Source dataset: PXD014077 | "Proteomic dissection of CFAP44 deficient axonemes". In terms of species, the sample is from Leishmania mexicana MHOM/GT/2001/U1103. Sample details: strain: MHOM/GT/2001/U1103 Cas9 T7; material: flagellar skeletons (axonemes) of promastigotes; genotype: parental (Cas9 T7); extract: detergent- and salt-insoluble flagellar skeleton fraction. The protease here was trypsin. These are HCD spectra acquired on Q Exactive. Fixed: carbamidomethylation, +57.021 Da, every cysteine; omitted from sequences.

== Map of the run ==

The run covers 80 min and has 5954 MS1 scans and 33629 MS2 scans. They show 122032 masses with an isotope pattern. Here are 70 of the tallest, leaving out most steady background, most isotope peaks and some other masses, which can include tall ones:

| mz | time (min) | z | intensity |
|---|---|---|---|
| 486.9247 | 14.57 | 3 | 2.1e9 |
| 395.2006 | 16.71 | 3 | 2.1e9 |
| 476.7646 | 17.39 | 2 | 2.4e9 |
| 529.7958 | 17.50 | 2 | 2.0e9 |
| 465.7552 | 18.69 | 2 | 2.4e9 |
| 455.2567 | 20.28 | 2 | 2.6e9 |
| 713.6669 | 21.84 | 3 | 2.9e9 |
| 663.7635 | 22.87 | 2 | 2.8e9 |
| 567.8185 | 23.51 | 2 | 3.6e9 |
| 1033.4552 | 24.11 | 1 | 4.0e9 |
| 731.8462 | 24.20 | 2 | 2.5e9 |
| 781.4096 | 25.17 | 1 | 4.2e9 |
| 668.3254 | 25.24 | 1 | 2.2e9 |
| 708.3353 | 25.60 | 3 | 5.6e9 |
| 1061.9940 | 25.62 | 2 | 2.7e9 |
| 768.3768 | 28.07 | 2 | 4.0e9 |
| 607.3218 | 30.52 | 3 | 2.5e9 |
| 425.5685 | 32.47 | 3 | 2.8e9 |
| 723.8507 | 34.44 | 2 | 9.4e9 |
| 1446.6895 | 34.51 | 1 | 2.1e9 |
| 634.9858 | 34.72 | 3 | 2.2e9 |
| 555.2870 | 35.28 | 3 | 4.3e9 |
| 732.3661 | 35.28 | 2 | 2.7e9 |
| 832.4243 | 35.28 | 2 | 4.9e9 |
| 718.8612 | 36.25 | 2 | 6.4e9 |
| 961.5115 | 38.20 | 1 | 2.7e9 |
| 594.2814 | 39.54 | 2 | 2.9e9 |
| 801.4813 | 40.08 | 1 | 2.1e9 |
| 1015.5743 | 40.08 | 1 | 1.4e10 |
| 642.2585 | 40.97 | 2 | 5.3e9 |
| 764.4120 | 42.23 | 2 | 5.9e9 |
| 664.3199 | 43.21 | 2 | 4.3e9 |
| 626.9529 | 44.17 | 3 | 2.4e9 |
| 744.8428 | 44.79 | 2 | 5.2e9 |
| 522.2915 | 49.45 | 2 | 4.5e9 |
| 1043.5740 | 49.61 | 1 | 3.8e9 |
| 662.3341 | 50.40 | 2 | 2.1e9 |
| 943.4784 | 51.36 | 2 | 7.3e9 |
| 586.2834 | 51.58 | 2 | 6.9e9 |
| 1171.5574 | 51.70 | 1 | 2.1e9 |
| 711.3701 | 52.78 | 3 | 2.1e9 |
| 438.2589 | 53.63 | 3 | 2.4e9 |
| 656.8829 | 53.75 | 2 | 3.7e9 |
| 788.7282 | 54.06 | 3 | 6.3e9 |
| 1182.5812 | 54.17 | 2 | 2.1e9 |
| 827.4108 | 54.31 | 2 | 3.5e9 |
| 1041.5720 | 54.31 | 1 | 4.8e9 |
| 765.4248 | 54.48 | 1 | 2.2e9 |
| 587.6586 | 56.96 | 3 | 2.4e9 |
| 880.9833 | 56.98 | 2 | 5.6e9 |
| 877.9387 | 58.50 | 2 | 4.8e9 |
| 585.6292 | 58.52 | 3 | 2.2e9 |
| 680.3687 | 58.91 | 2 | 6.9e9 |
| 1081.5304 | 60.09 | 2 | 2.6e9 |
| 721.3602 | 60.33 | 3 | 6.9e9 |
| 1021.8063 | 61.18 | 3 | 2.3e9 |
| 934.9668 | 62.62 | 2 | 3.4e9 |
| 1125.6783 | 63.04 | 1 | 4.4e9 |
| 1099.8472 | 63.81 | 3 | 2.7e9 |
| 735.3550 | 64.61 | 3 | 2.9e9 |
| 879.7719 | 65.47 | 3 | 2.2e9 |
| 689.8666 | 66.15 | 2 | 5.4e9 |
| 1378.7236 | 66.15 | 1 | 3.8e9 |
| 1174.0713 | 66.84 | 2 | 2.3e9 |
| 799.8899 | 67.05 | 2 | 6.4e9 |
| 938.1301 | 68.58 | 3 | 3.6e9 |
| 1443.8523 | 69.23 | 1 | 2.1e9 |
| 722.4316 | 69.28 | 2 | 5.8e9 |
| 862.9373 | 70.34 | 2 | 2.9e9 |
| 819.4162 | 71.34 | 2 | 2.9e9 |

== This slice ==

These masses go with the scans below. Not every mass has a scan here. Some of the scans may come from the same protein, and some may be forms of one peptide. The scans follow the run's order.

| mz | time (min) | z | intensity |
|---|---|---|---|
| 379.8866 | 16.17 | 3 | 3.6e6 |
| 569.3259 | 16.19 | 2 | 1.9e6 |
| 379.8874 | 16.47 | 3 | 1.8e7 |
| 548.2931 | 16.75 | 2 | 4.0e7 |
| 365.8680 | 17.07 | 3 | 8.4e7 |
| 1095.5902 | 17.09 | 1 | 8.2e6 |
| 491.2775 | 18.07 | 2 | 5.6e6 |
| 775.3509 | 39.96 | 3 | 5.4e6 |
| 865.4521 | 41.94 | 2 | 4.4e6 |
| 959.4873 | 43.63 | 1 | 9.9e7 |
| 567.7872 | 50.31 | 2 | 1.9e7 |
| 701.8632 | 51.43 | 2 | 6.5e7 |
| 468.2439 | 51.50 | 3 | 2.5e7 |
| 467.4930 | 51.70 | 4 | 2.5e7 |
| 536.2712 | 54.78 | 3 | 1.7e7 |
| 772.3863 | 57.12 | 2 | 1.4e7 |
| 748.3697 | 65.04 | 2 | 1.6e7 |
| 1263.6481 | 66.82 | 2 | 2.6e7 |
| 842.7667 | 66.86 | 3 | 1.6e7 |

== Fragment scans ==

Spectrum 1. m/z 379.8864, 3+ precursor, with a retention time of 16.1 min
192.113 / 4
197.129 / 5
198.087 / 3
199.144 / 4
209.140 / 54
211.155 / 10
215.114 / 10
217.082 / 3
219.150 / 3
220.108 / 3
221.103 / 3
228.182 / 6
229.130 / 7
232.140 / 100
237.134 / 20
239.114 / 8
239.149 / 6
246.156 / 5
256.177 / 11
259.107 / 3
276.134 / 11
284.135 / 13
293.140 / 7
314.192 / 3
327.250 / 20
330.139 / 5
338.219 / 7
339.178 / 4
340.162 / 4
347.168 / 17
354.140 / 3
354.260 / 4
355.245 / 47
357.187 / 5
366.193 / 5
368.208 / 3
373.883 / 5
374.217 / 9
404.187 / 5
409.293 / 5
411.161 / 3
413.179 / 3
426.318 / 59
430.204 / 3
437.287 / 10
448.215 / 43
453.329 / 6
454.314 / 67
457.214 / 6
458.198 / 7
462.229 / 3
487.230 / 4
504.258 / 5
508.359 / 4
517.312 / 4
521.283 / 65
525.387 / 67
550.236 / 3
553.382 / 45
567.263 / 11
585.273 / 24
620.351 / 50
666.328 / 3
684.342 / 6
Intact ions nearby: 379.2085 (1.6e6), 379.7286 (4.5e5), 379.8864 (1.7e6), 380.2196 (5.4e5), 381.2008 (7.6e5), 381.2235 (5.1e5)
Best hit: RVVVVHTN(+0.98)GR, 99%
Protein: EF-hand domain-containing protein (LMXM_19_0340, E9ARY6)
Identified fragments:
192.113 / 4 n/a
197.129 / 5 n/a
198.087 / 3 n/a
199.144 / 4 int(VV)
209.140 / 54 int(VH-CO)
211.155 / 10 n/a
215.114 / 10 y2-NH3
217.082 / 3 int(TN(+0.98))
219.150 / 3 b4-NH3^2+
220.108 / 3 n/a
221.103 / 3 int(HT-H2O)
228.182 / 6 a2
229.130 / 7 n/a
232.140 / 100 y2
237.134 / 20 int(VH)
239.114 / 8 int(HT)
239.149 / 6 b2-NH3
246.156 / 5 n/a
256.177 / 11 b2
259.107 / 3 n/a
276.134 / 11 n/a
284.135 / 13 y5-H2O^2+
293.140 / 7 y5^2+
314.192 / 3 n/a
327.250 / 20 a3
330.139 / 5 y3-NH3
338.219 / 7 b3-NH3
339.178 / 4 n/a
340.162 / 4 n/a
347.168 / 17 y3
354.140 / 3 int(HTN(+0.98))
354.260 / 4 n/a
355.245 / 47 b3
357.187 / 5 n/a
366.193 / 5 n/a
368.208 / 3 n/a
373.883 / 5 precursor-H2O^3+
374.217 / 9 n/a
404.187 / 5 n/a
409.293 / 5 n/a
411.161 / 3 int(HTN(+0.98)G)
413.179 / 3 n/a
426.318 / 59 a4
430.204 / 3 y4-H2O
437.287 / 10 b4-NH3
448.215 / 43 y4
453.329 / 6 n/a
454.314 / 67 b4
457.214 / 6 n/a
458.198 / 7 n/a
462.229 / 3 n/a
487.230 / 4 n/a
504.258 / 5 n/a
508.359 / 4 n/a
517.312 / 4 n/a
521.283 / 65 n/a
525.387 / 67 a5
550.236 / 3 n/a
553.382 / 45 b5
567.263 / 11 y5-H2O
585.273 / 24 y5
620.351 / 50 n/a
666.328 / 3 y6-H2O
684.342 / 6 y6

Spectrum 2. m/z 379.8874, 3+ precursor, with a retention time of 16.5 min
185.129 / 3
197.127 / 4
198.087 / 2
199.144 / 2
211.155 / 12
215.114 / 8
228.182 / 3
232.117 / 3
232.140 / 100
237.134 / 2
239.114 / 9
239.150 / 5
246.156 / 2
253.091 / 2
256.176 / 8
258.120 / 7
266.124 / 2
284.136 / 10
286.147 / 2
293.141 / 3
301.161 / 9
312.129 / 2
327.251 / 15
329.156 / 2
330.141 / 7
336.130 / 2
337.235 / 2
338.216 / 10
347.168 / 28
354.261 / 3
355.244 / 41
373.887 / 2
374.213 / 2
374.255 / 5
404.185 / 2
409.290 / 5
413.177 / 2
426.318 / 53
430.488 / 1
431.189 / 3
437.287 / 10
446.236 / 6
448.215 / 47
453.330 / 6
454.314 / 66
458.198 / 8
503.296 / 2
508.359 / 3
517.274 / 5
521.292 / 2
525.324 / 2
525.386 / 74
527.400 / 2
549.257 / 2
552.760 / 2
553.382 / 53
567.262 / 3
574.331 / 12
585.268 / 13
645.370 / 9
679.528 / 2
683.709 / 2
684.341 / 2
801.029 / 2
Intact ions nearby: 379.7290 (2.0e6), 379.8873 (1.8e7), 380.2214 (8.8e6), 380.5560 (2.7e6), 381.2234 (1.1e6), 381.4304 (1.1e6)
The same precursor as scan 1 and at about the same time. The peaks in common include scan 1's b4, b5, y2, y3, y4, y5, y5^2+ and y6.
Best hit: RVVVVHTN(+0.98)GR, 99%
Protein: EF-hand domain-containing protein (LMXM_19_0340, E9ARY6)
Identified fragments:
185.129 / 3 n/a
197.127 / 4 n/a
198.087 / 2 n/a
199.144 / 2 int(VV)
211.155 / 12 n/a
215.114 / 8 y2-NH3
228.182 / 3 a2
232.117 / 3 n/a
232.140 / 100 y2
237.134 / 2 int(VH)
239.114 / 9 int(HT)
239.150 / 5 b2-NH3
246.156 / 2 n/a
253.091 / 2 n/a
256.176 / 8 b2
258.120 / 7 n/a
266.124 / 2 n/a
284.136 / 10 y5-H2O^2+
286.147 / 2 n/a
293.141 / 3 y5^2+
301.161 / 9 n/a
312.129 / 2 n/a
327.251 / 15 a3
329.156 / 2 y3-H2O
330.141 / 7 y3-NH3
336.130 / 2 n/a
337.235 / 2 b3-H2O
338.216 / 10 b3-NH3
347.168 / 28 y3
354.261 / 3 n/a
355.244 / 41 b3
373.887 / 2 precursor-H2O^3+
374.213 / 2 precursor-NH3^3+
374.255 / 5 n/a
404.185 / 2 n/a
409.290 / 5 n/a
413.177 / 2 n/a
426.318 / 53 a4
430.488 / 1 n/a
431.189 / 3 y4-NH3
437.287 / 10 b4-NH3
446.236 / 6 n/a
448.215 / 47 y4
453.330 / 6 n/a
454.314 / 66 b4
458.198 / 8 n/a
503.296 / 2 n/a
508.359 / 3 n/a
517.274 / 5 n/a
521.292 / 2 n/a
525.324 / 2 n/a
525.386 / 74 a5
527.400 / 2 n/a
549.257 / 2 n/a
552.760 / 2 n/a
553.382 / 53 b5
567.262 / 3 y5-H2O
574.331 / 12 n/a
585.268 / 13 y5
645.370 / 9 n/a
679.528 / 2 n/a
683.709 / 2 n/a
684.341 / 2 y6
801.029 / 2 n/a

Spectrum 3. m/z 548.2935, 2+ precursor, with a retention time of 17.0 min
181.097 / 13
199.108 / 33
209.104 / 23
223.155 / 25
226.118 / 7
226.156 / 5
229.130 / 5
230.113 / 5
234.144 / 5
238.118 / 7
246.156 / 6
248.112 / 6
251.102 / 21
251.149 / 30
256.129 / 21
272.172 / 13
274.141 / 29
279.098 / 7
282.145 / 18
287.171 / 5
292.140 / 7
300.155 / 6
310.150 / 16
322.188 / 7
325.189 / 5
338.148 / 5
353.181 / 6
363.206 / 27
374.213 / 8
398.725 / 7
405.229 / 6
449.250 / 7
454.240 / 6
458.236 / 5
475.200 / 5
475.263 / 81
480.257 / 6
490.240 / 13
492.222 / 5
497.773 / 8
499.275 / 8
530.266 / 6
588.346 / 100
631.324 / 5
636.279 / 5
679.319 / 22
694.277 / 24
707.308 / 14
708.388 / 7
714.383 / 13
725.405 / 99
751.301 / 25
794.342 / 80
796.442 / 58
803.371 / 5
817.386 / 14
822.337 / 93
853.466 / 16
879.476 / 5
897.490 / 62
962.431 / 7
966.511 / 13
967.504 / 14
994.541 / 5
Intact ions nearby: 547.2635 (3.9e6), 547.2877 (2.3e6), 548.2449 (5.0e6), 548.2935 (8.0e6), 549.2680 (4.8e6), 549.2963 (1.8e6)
Best hit: TPTAHITQAR, 90%
Protein: EF-hand domain-containing protein (LMXM_19_0340, E9ARY6)
Identified fragments:
181.097 / 13 b2-H2O
199.108 / 33 b2
209.104 / 23 int(AH)
223.155 / 25 int(HI-CO)
226.118 / 7 n/a
226.156 / 5 n/a
229.130 / 5 y2-NH3
230.113 / 5 int(TQ)
234.144 / 5 n/a
238.118 / 7 n/a
246.156 / 6 y2
248.112 / 6 n/a
251.102 / 21 n/a
251.149 / 30 int(HI)
256.129 / 21 n/a
272.172 / 13 n/a
274.141 / 29 n/a
279.098 / 7 n/a
282.145 / 18 b3-H2O
287.171 / 5 n/a
292.140 / 7 int(TAH-H2O)
300.155 / 6 b3
310.150 / 16 int(TAH)
322.188 / 7 int(AHI)
325.189 / 5 n/a
338.148 / 5 n/a
353.181 / 6 b4-H2O
363.206 / 27 y6^2+
374.213 / 8 y3
398.725 / 7 y7^2+
405.229 / 6 n/a
449.250 / 7 y8^2+
454.240 / 6 n/a
458.236 / 5 y4-NH3
475.200 / 5 n/a
475.263 / 81 y4
480.257 / 6 int(HITQ)
490.240 / 13 b5-H2O
492.222 / 5 n/a
497.773 / 8 y9^2+
499.275 / 8 n/a
530.266 / 6 n/a
588.346 / 100 y5
631.324 / 5 n/a
636.279 / 5 n/a
679.319 / 22 n/a
694.277 / 24 n/a
707.308 / 14 n/a
708.388 / 7 n/a
714.383 / 13 n/a
725.405 / 99 y6
751.301 / 25 n/a
794.342 / 80 n/a
796.442 / 58 y7
803.371 / 5 n/a
817.386 / 14 n/a
822.337 / 93 n/a
853.466 / 16 n/a
879.476 / 5 y8-H2O
897.490 / 62 y8
962.431 / 7 n/a
966.511 / 13 n/a
967.504 / 14 n/a
994.541 / 5 y9

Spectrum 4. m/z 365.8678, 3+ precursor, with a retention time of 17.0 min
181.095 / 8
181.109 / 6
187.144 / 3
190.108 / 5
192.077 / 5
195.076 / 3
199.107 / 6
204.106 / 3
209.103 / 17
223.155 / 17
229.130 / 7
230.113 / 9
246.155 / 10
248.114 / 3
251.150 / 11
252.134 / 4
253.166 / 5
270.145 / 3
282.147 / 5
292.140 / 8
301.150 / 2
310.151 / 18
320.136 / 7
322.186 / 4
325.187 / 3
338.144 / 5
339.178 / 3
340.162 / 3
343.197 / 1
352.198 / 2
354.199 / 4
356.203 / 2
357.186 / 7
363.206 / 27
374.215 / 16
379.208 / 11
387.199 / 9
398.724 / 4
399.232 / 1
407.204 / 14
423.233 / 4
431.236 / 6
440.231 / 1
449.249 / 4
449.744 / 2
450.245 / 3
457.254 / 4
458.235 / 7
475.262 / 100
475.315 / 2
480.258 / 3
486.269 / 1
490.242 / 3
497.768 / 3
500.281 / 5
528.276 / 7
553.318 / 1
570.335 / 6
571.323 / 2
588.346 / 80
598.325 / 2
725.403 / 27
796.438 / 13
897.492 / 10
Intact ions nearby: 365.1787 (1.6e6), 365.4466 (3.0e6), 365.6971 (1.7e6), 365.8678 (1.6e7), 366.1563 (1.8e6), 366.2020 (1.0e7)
Same neutral mass as scan 3, in a different charge state and at about the same time. Shared peaks include scan 3's y4, y5, y6, y6^2+, y7, y7^2+, y8 and y8^2+.
Best hit: TPTAHITQAR, 99%
Protein: EF-hand domain-containing protein (LMXM_19_0340, E9ARY6)
Identified fragments:
181.095 / 8 b2-H2O
181.109 / 6 int(AH-CO)
187.144 / 3 n/a
190.108 / 5 n/a
192.077 / 5 n/a
195.076 / 3 n/a
199.107 / 6 b2
204.106 / 3 n/a
209.103 / 17 int(AH)
223.155 / 17 int(HI-CO)
229.130 / 7 y2-NH3
230.113 / 9 int(TQ)
246.155 / 10 y2
248.114 / 3 n/a
251.150 / 11 int(HI)
252.134 / 4 int(PTA-H2O)
253.166 / 5 n/a
270.145 / 3 int(PTA)
282.147 / 5 b3-H2O
292.140 / 8 int(TAH-H2O)
301.150 / 2 int(TQA)
310.151 / 18 int(TAH)
320.136 / 7 n/a
322.186 / 4 int(AHI)
325.187 / 3 int(ITQ-H2O)
338.144 / 5 n/a
339.178 / 3 n/a
340.162 / 3 n/a
343.197 / 1 int(ITQ)
352.198 / 2 int(HIT)
354.199 / 4 y6-H2O^2+
356.203 / 2 y3-H2O
357.186 / 7 y3-NH3
363.206 / 27 y6^2+
374.215 / 16 y3
379.208 / 11 n/a
387.199 / 9 n/a
398.724 / 4 y7^2+
399.232 / 1 n/a
407.204 / 14 int(PTAH)
423.233 / 4 int(TAHI)
431.236 / 6 n/a
440.231 / 1 n/a
449.249 / 4 y8^2+
449.744 / 2 n/a
450.245 / 3 n/a
457.254 / 4 y4-H2O
458.235 / 7 y4-NH3
475.262 / 100 y4
475.315 / 2 n/a
480.258 / 3 int(HITQ)
486.269 / 1 n/a
490.242 / 3 b5-H2O
497.768 / 3 n/a
500.281 / 5 n/a
528.276 / 7 n/a
553.318 / 1 n/a
570.335 / 6 y5-H2O
571.323 / 2 y5-NH3
588.346 / 80 y5
598.325 / 2 n/a
725.403 / 27 y6
796.438 / 13 y7
897.492 / 10 y8

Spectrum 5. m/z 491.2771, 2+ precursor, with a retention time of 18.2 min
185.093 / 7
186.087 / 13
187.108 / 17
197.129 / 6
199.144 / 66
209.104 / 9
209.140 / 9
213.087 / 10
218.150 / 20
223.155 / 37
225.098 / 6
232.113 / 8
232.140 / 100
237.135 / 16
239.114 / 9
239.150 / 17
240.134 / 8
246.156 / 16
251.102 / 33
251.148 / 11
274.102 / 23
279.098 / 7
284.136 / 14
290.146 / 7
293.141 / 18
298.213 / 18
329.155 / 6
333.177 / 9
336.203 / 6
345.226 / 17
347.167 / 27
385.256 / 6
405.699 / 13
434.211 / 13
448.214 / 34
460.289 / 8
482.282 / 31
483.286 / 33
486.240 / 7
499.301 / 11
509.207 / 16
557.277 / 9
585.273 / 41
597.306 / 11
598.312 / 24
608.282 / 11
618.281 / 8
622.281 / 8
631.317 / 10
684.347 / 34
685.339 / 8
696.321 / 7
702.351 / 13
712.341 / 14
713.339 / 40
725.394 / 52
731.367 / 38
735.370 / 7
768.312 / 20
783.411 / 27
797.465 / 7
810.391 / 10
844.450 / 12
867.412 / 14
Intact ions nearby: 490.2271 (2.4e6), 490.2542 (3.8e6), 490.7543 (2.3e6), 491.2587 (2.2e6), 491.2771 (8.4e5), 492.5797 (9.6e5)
Compared with scan 1, the neutral mass is about 156.10 Da lighter. The peaks in common include that scan's y2, y3, y4, y5, y5^2+ and y6. Moved by the same mass: scan 1's b3 to 199.144 (b2 here), b4 to 298.213 (b3 here).
Best hit: VVVVHTN(+0.98)GR, 99%
Protein: EF-hand domain-containing protein (LMXM_19_0340, E9ARY6)
Identified fragments:
185.093 / 7 n/a
186.087 / 13 n/a
187.108 / 17 n/a
197.129 / 6 n/a
199.144 / 66 b2
209.104 / 9 n/a
209.140 / 9 n/a
213.087 / 10 n/a
218.150 / 20 n/a
223.155 / 37 n/a
225.098 / 6 n/a
232.113 / 8 n/a
232.140 / 100 y2
237.135 / 16 n/a
239.114 / 9 n/a
239.150 / 17 n/a
240.134 / 8 n/a
246.156 / 16 n/a
251.102 / 33 n/a
251.148 / 11 n/a
274.102 / 23 int(TN(+0.98)G)
279.098 / 7 n/a
284.136 / 14 y5-H2O^2+
290.146 / 7 n/a
293.141 / 18 y5^2+
298.213 / 18 b3
329.155 / 6 y3-H2O
333.177 / 9 n/a
336.203 / 6 int(VVH)
345.226 / 17 n/a
347.167 / 27 y3
385.256 / 6 n/a
405.699 / 13 n/a
434.211 / 13 n/a
448.214 / 34 y4
460.289 / 8 n/a
482.282 / 31 n/a
483.286 / 33 n/a
486.240 / 7 n/a
499.301 / 11 n/a
509.207 / 16 n/a
557.277 / 9 n/a
585.273 / 41 y5
597.306 / 11 n/a
598.312 / 24 n/a
608.282 / 11 n/a
618.281 / 8 n/a
622.281 / 8 n/a
631.317 / 10 n/a
684.347 / 34 y6
685.339 / 8 n/a
696.321 / 7 n/a
702.351 / 13 n/a
712.341 / 14 n/a
713.339 / 40 n/a
725.394 / 52 n/a
731.367 / 38 n/a
735.370 / 7 n/a
768.312 / 20 n/a
783.411 / 27 y7
797.465 / 7 n/a
810.391 / 10 n/a
844.450 / 12 n/a
867.412 / 14 n/a

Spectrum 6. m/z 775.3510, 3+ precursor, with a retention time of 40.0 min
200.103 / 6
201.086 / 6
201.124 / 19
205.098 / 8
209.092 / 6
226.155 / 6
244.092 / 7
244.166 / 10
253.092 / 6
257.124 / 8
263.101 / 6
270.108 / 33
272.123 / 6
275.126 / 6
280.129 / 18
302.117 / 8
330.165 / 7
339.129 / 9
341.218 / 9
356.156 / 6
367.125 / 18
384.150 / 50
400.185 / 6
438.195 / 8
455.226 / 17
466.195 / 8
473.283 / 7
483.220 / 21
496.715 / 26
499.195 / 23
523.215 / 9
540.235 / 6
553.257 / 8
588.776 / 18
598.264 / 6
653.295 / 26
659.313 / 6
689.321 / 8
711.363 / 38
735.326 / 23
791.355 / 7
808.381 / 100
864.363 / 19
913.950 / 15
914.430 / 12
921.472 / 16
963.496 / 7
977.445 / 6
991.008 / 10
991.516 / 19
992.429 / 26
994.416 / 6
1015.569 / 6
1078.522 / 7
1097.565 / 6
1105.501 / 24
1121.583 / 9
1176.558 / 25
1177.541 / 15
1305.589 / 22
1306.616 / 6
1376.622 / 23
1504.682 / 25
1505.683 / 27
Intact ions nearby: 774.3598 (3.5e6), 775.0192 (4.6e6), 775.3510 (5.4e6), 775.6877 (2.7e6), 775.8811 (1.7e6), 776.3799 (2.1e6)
Best hit: no reliable match

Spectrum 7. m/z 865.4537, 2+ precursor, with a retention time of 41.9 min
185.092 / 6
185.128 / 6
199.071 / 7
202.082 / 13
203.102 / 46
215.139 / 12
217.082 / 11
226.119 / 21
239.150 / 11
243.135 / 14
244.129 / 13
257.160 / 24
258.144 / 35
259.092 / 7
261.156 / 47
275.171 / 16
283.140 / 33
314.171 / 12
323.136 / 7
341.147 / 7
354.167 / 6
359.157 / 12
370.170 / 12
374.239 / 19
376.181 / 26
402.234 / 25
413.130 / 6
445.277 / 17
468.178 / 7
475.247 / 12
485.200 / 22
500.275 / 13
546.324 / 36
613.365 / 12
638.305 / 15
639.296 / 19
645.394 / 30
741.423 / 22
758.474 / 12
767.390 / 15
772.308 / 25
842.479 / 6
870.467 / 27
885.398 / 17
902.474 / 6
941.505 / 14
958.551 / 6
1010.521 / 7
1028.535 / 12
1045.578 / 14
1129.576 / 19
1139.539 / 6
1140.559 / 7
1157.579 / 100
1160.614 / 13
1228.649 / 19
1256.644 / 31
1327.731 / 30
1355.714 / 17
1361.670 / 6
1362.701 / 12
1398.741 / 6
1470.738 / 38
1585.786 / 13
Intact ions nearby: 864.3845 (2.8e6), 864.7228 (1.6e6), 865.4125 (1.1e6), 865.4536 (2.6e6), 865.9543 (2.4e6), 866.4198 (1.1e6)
Best hit: SIPANSDSAEIVTAVQK, 99%
Protein: Mitochondrial oligo_U binding protein TBRGG1,putative (LMXM_29_0780, E9B0K5)
Identified fragments:
185.092 / 6 n/a
185.128 / 6 n/a
199.071 / 7 n/a
202.082 / 13 n/a
203.102 / 46 n/a
215.139 / 12 n/a
217.082 / 11 n/a
226.119 / 21 n/a
239.150 / 11 n/a
243.135 / 14 n/a
244.129 / 13 n/a
257.160 / 24 y2-H2O
258.144 / 35 y2-NH3
259.092 / 7 n/a
261.156 / 47 n/a
275.171 / 16 y2
283.140 / 33 n/a
314.171 / 12 n/a
323.136 / 7 n/a
341.147 / 7 n/a
354.167 / 6 n/a
359.157 / 12 n/a
370.170 / 12 n/a
374.239 / 19 y3
376.181 / 26 n/a
402.234 / 25 n/a
413.130 / 6 n/a
445.277 / 17 y4
468.178 / 7 n/a
475.247 / 12 n/a
485.200 / 22 n/a
500.275 / 13 n/a
546.324 / 36 y5
613.365 / 12 n/a
638.305 / 15 n/a
639.296 / 19 n/a
645.394 / 30 y6
741.423 / 22 n/a
758.474 / 12 y7
767.390 / 15 n/a
772.308 / 25 n/a
842.479 / 6 n/a
870.467 / 27 n/a
885.398 / 17 n/a
902.474 / 6 n/a
941.505 / 14 n/a
958.551 / 6 y9
1010.521 / 7 n/a
1028.535 / 12 n/a
1045.578 / 14 y10
1129.576 / 19 n/a
1139.539 / 6 n/a
1140.559 / 7 n/a
1157.579 / 100 n/a
1160.614 / 13 y11
1228.649 / 19 n/a
1256.644 / 31 n/a
1327.731 / 30 n/a
1355.714 / 17 n/a
1361.670 / 6 y13
1362.701 / 12 n/a
1398.741 / 6 n/a
1470.738 / 38 n/a
1585.786 / 13 n/a

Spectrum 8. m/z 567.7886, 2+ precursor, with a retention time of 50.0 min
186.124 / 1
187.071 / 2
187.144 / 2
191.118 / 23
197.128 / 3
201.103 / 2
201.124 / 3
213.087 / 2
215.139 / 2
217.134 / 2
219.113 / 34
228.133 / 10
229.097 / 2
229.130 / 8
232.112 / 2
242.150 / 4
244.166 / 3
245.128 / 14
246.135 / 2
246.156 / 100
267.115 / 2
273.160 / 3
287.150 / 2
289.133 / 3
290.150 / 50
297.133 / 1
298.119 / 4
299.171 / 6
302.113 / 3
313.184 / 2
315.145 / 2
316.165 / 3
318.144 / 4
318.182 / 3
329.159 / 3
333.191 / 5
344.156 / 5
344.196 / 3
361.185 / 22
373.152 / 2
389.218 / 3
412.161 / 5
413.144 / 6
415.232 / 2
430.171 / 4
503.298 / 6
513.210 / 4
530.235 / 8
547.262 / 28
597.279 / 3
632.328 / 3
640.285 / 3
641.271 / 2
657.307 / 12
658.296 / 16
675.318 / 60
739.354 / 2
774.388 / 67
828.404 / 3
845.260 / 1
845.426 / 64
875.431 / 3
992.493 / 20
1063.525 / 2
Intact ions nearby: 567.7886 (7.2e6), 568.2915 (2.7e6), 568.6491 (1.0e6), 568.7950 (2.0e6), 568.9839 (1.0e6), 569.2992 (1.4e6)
Best hit: AAFAVQWDAR, 99%
Protein: EF-hand domain-containing protein (LMXM_19_0340, E9ARY6)
Identified fragments:
186.124 / 1 n/a
187.071 / 2 int(DA)
187.144 / 2 n/a
191.118 / 23 int(AF-CO)
197.128 / 3 n/a
201.103 / 2 n/a
201.124 / 3 n/a
213.087 / 2 n/a
215.139 / 2 n/a
217.134 / 2 n/a
219.113 / 34 int(AF)
228.133 / 10 int(VQ)
229.097 / 2 n/a
229.130 / 8 y2-NH3
232.112 / 2 n/a
242.150 / 4 n/a
244.166 / 3 n/a
245.128 / 14 n/a
246.135 / 2 n/a
246.156 / 100 y2
267.115 / 2 n/a
273.160 / 3 n/a
287.150 / 2 int(QW-CO)
289.133 / 3 n/a
290.150 / 50 b3
297.133 / 1 n/a
298.119 / 4 n/a
299.171 / 6 int(AVQ)
302.113 / 3 int(WD)
313.184 / 2 n/a
315.145 / 2 int(QW)
316.165 / 3 n/a
318.144 / 4 n/a
318.182 / 3 int(FAV)
329.159 / 3 y5-H2O^2+
333.191 / 5 a4
344.156 / 5 y3-NH3
344.196 / 3 n/a
361.185 / 22 b4
373.152 / 2 int(WDA)
389.218 / 3 int(AFAV)
412.161 / 5 n/a
413.144 / 6 n/a
415.232 / 2 n/a
430.171 / 4 int(QWD)
503.298 / 6 n/a
513.210 / 4 n/a
530.235 / 8 y4-NH3
547.262 / 28 y4
597.279 / 3 n/a
632.328 / 3 n/a
640.285 / 3 n/a
641.271 / 2 n/a
657.307 / 12 y5-H2O
658.296 / 16 y5-NH3
675.318 / 60 y5
739.354 / 2 n/a
774.388 / 67 b7
828.404 / 3 y7-NH3
845.260 / 1 n/a
845.426 / 64 y7
875.431 / 3 n/a
992.493 / 20 y8
1063.525 / 2 y9

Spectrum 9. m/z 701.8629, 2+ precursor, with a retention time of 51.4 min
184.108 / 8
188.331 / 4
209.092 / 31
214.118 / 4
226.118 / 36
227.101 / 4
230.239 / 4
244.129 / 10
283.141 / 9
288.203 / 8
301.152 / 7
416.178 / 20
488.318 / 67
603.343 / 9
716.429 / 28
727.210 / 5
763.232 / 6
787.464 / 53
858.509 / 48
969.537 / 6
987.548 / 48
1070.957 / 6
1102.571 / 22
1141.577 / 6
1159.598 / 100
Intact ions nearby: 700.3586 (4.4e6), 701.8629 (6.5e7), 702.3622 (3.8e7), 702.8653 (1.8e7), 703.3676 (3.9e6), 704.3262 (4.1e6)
Best hit: DKGDEAALDSLLR, 99%
Protein: EF-hand domain-containing protein (LMXM_19_0340, E9ARY6)
Identified fragments:
184.108 / 8 n/a
188.331 / 4 n/a
209.092 / 31 n/a
214.118 / 4 n/a
226.118 / 36 b2-H2O
227.101 / 4 b2-NH3
230.239 / 4 n/a
244.129 / 10 b2
283.141 / 9 b3-H2O
288.203 / 8 y2
301.152 / 7 b3
416.178 / 20 b4
488.318 / 67 y4
603.343 / 9 y5
716.429 / 28 y6
727.210 / 5 n/a
763.232 / 6 n/a
787.464 / 53 y7
858.509 / 48 y8
969.537 / 6 y9-H2O
987.548 / 48 y9
1070.957 / 6 n/a
1102.571 / 22 y10
1141.577 / 6 y11-H2O
1159.598 / 100 y11

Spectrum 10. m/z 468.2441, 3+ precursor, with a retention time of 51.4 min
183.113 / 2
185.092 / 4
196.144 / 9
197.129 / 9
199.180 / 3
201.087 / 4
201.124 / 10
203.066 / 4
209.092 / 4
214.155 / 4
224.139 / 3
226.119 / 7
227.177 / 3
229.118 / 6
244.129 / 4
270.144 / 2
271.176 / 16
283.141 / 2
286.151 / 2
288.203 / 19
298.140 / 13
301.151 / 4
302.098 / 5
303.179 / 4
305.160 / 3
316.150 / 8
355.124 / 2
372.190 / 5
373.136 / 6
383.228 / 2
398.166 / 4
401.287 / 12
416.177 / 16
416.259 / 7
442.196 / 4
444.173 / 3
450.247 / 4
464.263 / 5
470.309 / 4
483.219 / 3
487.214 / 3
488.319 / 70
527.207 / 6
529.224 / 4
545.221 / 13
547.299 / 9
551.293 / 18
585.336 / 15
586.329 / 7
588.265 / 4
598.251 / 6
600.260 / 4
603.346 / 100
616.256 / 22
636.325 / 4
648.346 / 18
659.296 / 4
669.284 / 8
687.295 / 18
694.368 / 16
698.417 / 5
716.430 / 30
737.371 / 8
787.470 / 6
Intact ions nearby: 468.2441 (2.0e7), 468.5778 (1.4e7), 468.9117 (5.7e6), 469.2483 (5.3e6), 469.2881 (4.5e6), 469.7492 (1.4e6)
Same neutral mass as scan 9, in a different charge state and at about the same time. The peaks in common include scan 9's b2, b3, b4, y2, y4, y5, y6 and y7.
Best hit: DKGDEAALDSLLR, 99%
Protein: EF-hand domain-containing protein (LMXM_19_0340, E9ARY6)
Identified fragments:
183.113 / 2 int(SL-H2O)
185.092 / 4 n/a
196.144 / 9 n/a
197.129 / 9 n/a
199.180 / 3 int(LL-CO)
201.087 / 4 int(EA)
201.124 / 10 int(SL)
203.066 / 4 int(DS)
209.092 / 4 n/a
214.155 / 4 n/a
224.139 / 3 n/a
226.119 / 7 b2-H2O
227.177 / 3 int(LL)
229.118 / 6 int(LD)
244.129 / 4 b2
270.144 / 2 n/a
271.176 / 16 y2-NH3
283.141 / 2 b3-H2O
286.151 / 2 n/a
288.203 / 19 y2
298.140 / 13 int(LDS-H2O)
301.151 / 4 b3
302.098 / 5 int(GDE)
303.179 / 4 n/a
305.160 / 3 n/a
316.150 / 8 int(LDS)
355.124 / 2 n/a
372.190 / 5 n/a
373.136 / 6 int(GDEA)
383.228 / 2 n/a
398.166 / 4 b4-H2O
401.287 / 12 y3
416.177 / 16 b4
416.259 / 7 n/a
442.196 / 4 n/a
444.173 / 3 n/a
450.247 / 4 n/a
464.263 / 5 n/a
470.309 / 4 y4-H2O
483.219 / 3 n/a
487.214 / 3 n/a
488.319 / 70 y4
527.207 / 6 b5-H2O
529.224 / 4 n/a
545.221 / 13 b5
547.299 / 9 n/a
551.293 / 18 n/a
585.336 / 15 y5-H2O
586.329 / 7 n/a
588.265 / 4 a6
598.251 / 6 b6-H2O
600.260 / 4 n/a
603.346 / 100 y5
616.256 / 22 b6
636.325 / 4 n/a
648.346 / 18 n/a
659.296 / 4 a7
669.284 / 8 b7-H2O
687.295 / 18 b7
694.368 / 16 n/a
698.417 / 5 y6-H2O
716.430 / 30 y6
737.371 / 8 n/a
787.470 / 6 y7

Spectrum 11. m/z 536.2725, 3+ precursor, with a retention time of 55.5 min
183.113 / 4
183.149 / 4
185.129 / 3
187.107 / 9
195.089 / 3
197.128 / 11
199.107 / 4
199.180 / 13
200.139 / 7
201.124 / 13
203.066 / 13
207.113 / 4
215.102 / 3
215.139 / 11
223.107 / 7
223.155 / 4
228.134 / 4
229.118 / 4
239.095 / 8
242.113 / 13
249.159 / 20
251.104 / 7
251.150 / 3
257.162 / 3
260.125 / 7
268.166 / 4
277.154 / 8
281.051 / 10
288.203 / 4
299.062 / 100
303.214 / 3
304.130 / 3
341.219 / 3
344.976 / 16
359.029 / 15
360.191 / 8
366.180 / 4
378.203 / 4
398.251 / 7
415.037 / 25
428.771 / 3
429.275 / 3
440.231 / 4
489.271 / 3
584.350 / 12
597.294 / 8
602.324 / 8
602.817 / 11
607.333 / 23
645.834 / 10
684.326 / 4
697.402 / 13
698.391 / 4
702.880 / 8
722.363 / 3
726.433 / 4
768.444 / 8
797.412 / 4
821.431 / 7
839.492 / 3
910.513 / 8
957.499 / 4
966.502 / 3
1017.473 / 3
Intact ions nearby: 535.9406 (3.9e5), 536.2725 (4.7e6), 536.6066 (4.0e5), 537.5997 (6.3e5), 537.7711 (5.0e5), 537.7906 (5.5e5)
Best hit: SDLSPERVDWFVR via the M+1 peak, 90%
Protein: Mitochondrial oligo_U binding protein TBRGG1,putative (LMXM_29_0780, E9B0K5)
Identified fragments:
183.113 / 4 n/a
183.149 / 4 n/a
185.129 / 3 n/a
187.107 / 9 n/a
195.089 / 3 n/a
197.128 / 11 n/a
199.107 / 4 n/a
199.180 / 13 n/a
200.139 / 7 n/a
201.124 / 13 n/a
203.066 / 13 b2
207.113 / 4 n/a
215.102 / 3 n/a
215.139 / 11 n/a
223.107 / 7 n/a
223.155 / 4 n/a
228.134 / 4 n/a
229.118 / 4 n/a
239.095 / 8 n/a
242.113 / 13 n/a
249.159 / 20 n/a
251.104 / 7 n/a
251.150 / 3 n/a
257.162 / 3 y2-NH3
260.125 / 7 n/a
268.166 / 4 n/a
277.154 / 8 n/a
281.051 / 10 n/a
288.203 / 4 n/a
299.062 / 100 n/a
303.214 / 3 n/a
304.130 / 3 n/a
341.219 / 3 n/a
344.976 / 16 n/a
359.029 / 15 n/a
360.191 / 8 n/a
366.180 / 4 n/a
378.203 / 4 n/a
398.251 / 7 n/a
415.037 / 25 n/a
428.771 / 3 n/a
429.275 / 3 n/a
440.231 / 4 n/a
489.271 / 3 y7^2+
584.350 / 12 n/a
597.294 / 8 n/a
602.324 / 8 y9^2+
602.817 / 11 n/a
607.333 / 23 y4
645.834 / 10 y10^2+
684.326 / 4 n/a
697.402 / 13 n/a
698.391 / 4 n/a
702.880 / 8 n/a
722.363 / 3 y5
726.433 / 4 n/a
768.444 / 8 n/a
797.412 / 4 n/a
821.431 / 7 y6
839.492 / 3 n/a
910.513 / 8 n/a
957.499 / 4 n/a
966.502 / 3 n/a
1017.473 / 3 n/a

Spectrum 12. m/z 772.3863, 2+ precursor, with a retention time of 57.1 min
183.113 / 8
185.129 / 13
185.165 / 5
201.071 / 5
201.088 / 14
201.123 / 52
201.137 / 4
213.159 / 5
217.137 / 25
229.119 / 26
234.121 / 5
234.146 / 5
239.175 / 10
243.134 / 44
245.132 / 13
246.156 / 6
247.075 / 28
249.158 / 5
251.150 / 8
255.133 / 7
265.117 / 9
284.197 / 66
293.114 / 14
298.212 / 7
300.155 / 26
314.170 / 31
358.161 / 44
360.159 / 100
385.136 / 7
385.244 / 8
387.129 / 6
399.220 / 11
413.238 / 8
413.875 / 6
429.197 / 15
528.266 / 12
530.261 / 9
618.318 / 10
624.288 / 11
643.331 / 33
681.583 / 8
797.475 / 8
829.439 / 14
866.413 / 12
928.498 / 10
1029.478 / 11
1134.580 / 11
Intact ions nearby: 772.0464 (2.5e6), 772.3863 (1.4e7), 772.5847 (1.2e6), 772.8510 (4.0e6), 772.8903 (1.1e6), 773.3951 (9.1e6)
Best hit: no reliable match

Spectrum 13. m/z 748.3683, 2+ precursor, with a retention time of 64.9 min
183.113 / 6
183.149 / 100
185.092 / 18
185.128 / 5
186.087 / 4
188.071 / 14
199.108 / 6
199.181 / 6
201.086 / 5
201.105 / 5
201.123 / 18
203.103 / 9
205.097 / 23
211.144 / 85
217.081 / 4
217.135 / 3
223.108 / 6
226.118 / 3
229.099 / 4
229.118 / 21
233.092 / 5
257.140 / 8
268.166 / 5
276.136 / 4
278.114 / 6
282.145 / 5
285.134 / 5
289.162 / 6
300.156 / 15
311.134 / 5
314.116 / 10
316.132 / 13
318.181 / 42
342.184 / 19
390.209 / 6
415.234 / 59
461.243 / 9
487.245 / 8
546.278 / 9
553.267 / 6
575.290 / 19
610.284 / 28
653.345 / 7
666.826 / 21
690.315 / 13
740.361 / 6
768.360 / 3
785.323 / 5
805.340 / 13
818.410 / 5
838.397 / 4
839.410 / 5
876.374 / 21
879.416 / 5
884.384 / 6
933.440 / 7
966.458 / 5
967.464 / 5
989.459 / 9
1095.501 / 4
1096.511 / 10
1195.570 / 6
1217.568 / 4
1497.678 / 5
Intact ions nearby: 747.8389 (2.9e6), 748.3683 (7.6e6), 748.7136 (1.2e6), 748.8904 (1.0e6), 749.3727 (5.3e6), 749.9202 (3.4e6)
Best hit: VEAVEQAFQWMR via the M+2 peak, 85%
Protein: Mitochondrial oligo_U binding protein TBRGG1,putative (LMXM_29_0780, E9B0K5)
Identified fragments:
183.113 / 6 n/a
183.149 / 100 n/a
185.092 / 18 n/a
185.128 / 5 n/a
186.087 / 4 n/a
188.071 / 14 n/a
199.108 / 6 n/a
199.181 / 6 n/a
201.086 / 5 n/a
201.105 / 5 n/a
201.123 / 18 a2
203.103 / 9 n/a
205.097 / 23 n/a
211.144 / 85 n/a
217.081 / 4 n/a
217.135 / 3 n/a
223.108 / 6 n/a
226.118 / 3 n/a
229.099 / 4 n/a
229.118 / 21 b2
233.092 / 5 n/a
257.140 / 8 n/a
268.166 / 5 n/a
276.136 / 4 n/a
278.114 / 6 n/a
282.145 / 5 b3-H2O
285.134 / 5 n/a
289.162 / 6 n/a
300.156 / 15 b3
311.134 / 5 n/a
314.116 / 10 n/a
316.132 / 13 n/a
318.181 / 42 n/a
342.184 / 19 n/a
390.209 / 6 n/a
415.234 / 59 n/a
461.243 / 9 n/a
487.245 / 8 n/a
546.278 / 9 n/a
553.267 / 6 n/a
575.290 / 19 n/a
610.284 / 28 n/a
653.345 / 7 n/a
666.826 / 21 n/a
690.315 / 13 n/a
740.361 / 6 n/a
768.360 / 3 n/a
785.323 / 5 n/a
805.340 / 13 n/a
818.410 / 5 n/a
838.397 / 4 y6
839.410 / 5 n/a
876.374 / 21 n/a
879.416 / 5 n/a
884.384 / 6 n/a
933.440 / 7 n/a
966.458 / 5 y7
967.464 / 5 y7 13C
989.459 / 9 n/a
1095.501 / 4 y8
1096.511 / 10 y8 13C
1195.570 / 6 n/a
1217.568 / 4 n/a
1497.678 / 5 n/a

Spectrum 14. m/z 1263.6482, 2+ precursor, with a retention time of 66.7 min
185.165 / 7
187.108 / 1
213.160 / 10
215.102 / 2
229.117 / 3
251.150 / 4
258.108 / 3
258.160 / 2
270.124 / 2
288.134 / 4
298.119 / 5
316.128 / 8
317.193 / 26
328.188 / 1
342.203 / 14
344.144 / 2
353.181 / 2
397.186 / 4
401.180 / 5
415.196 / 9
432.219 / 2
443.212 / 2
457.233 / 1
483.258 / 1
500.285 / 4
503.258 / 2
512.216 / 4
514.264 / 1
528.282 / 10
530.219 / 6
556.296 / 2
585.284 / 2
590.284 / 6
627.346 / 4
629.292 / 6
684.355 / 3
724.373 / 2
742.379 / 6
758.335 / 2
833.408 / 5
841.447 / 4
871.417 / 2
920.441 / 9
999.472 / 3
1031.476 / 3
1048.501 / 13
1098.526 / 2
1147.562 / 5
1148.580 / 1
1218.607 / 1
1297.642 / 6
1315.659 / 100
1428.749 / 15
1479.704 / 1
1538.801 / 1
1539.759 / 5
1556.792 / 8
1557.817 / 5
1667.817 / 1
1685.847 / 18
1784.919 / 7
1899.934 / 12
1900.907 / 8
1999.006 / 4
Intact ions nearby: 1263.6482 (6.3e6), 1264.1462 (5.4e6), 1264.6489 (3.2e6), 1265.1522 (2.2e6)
Best hit: LVEWVDVEQLPAVQSGSVSADAAR, 99%
Protein: EF-hand domain-containing protein (LMXM_19_0340, E9ARY6)
Identified fragments:
185.165 / 7 a2
187.108 / 1 int(SV)
213.160 / 10 b2
215.102 / 2 int(VD)
229.117 / 3 int(VE)
251.150 / 4 n/a
258.108 / 3 int(EQ)
258.160 / 2 n/a
270.124 / 2 n/a
288.134 / 4 int(EW-CO)
298.119 / 5 int(EW-H2O)
316.128 / 8 int(EW)
317.193 / 26 y3
328.188 / 1 n/a
342.203 / 14 b3
344.144 / 2 int(DVE)
353.181 / 2 n/a
397.186 / 4 n/a
401.180 / 5 int(WVD)
415.196 / 9 y4-NH3
432.219 / 2 y4
443.212 / 2 int(VDVE)
457.233 / 1 n/a
483.258 / 1 int(PAVQS)
500.285 / 4 a4
503.258 / 2 y5
512.216 / 4 n/a
514.264 / 1 int(VEWV)
528.282 / 10 b4
530.219 / 6 n/a
556.296 / 2 n/a
585.284 / 2 n/a
590.284 / 6 y6
627.346 / 4 b5
629.292 / 6 n/a
684.355 / 3 n/a
724.373 / 2 b6-H2O
742.379 / 6 b6
758.335 / 2 n/a
833.408 / 5 y9
841.447 / 4 b7
871.417 / 2 n/a
920.441 / 9 y10
999.472 / 3 n/a
1031.476 / 3 y11-NH3
1048.501 / 13 y11
1098.526 / 2 n/a
1147.562 / 5 y12
1148.580 / 1 y22-H2O^2+
1218.607 / 1 y13
1297.642 / 6 y14-H2O
1315.659 / 100 y14
1428.749 / 15 y15
1479.704 / 1 n/a
1538.801 / 1 y16-H2O
1539.759 / 5 y16-NH3
1556.792 / 8 y16
1557.817 / 5 n/a
1667.817 / 1 y17-H2O
1685.847 / 18 y17
1784.919 / 7 y18
1899.934 / 12 y19
1900.907 / 8 n/a
1999.006 / 4 y20

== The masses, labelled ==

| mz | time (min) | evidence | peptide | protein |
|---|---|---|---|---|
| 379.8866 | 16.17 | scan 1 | RVVVVHTN(+0.98)GR | EF-hand domain-containing protein (E9ARY6) |
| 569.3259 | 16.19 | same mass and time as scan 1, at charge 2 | RVVVVHTN(+0.98)GR | EF-hand domain-containing protein (E9ARY6) |
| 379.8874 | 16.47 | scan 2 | RVVVVHTN(+0.98)GR | EF-hand domain-containing protein (E9ARY6) |
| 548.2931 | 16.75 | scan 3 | TPTAHITQAR | EF-hand domain-containing protein (E9ARY6) |
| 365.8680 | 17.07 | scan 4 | TPTAHITQAR | EF-hand domain-containing protein (E9ARY6) |
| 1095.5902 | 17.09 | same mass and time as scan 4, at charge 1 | TPTAHITQAR | EF-hand domain-containing protein (E9ARY6) |
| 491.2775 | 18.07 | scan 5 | VVVVHTN(+0.98)GR | EF-hand domain-containing protein (E9ARY6) |
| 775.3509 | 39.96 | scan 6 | unassigned | - |
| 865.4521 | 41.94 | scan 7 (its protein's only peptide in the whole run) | SIPANSDSAEIVTAVQK | Mitochondrial oligo_U binding protein TBRGG1,putative (E9B0K5) (rests on one peptide) |
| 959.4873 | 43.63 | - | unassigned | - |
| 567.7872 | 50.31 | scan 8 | AAFAVQWDAR | EF-hand domain-containing protein (E9ARY6) |
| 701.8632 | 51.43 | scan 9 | DKGDEAALDSLLR | EF-hand domain-containing protein (E9ARY6) |
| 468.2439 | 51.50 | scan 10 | DKGDEAALDSLLR | EF-hand domain-containing protein (E9ARY6) |
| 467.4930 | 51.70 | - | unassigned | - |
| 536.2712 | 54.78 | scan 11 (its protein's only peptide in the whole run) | SDLSPERVDWFVR via the M+1 peak | Mitochondrial oligo_U binding protein TBRGG1,putative (E9B0K5) (rests on one peptide) |
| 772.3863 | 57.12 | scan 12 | unassigned | - |
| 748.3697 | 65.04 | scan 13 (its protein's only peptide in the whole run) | VEAVEQAFQWMR via the M+2 peak | Mitochondrial oligo_U binding protein TBRGG1,putative (E9B0K5) (rests on one peptide) |
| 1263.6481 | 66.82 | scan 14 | LVEWVDVEQLPAVQSGSVSADAAR | EF-hand domain-containing protein (E9ARY6) |
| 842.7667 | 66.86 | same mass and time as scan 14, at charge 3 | LVEWVDVEQLPAVQSGSVSADAAR | EF-hand domain-containing protein (E9ARY6) |

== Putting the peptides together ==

- Scans 1, 2, 3, 4, 5, 8, 9, 10 and 14: 6 peptides of EF-hand domain-containing protein (LMXM_19_0340, E9ARY6). These scans cover residues 318-361, 403-412 and 426-438 of its 458 residues.
- Scans 7, 11 and 13: 3 peptides of Mitochondrial oligo_U binding protein TBRGG1,putative (LMXM_29_0780, E9B0K5). These scans cover residues 223-234 and 643-672 of its 676 residues.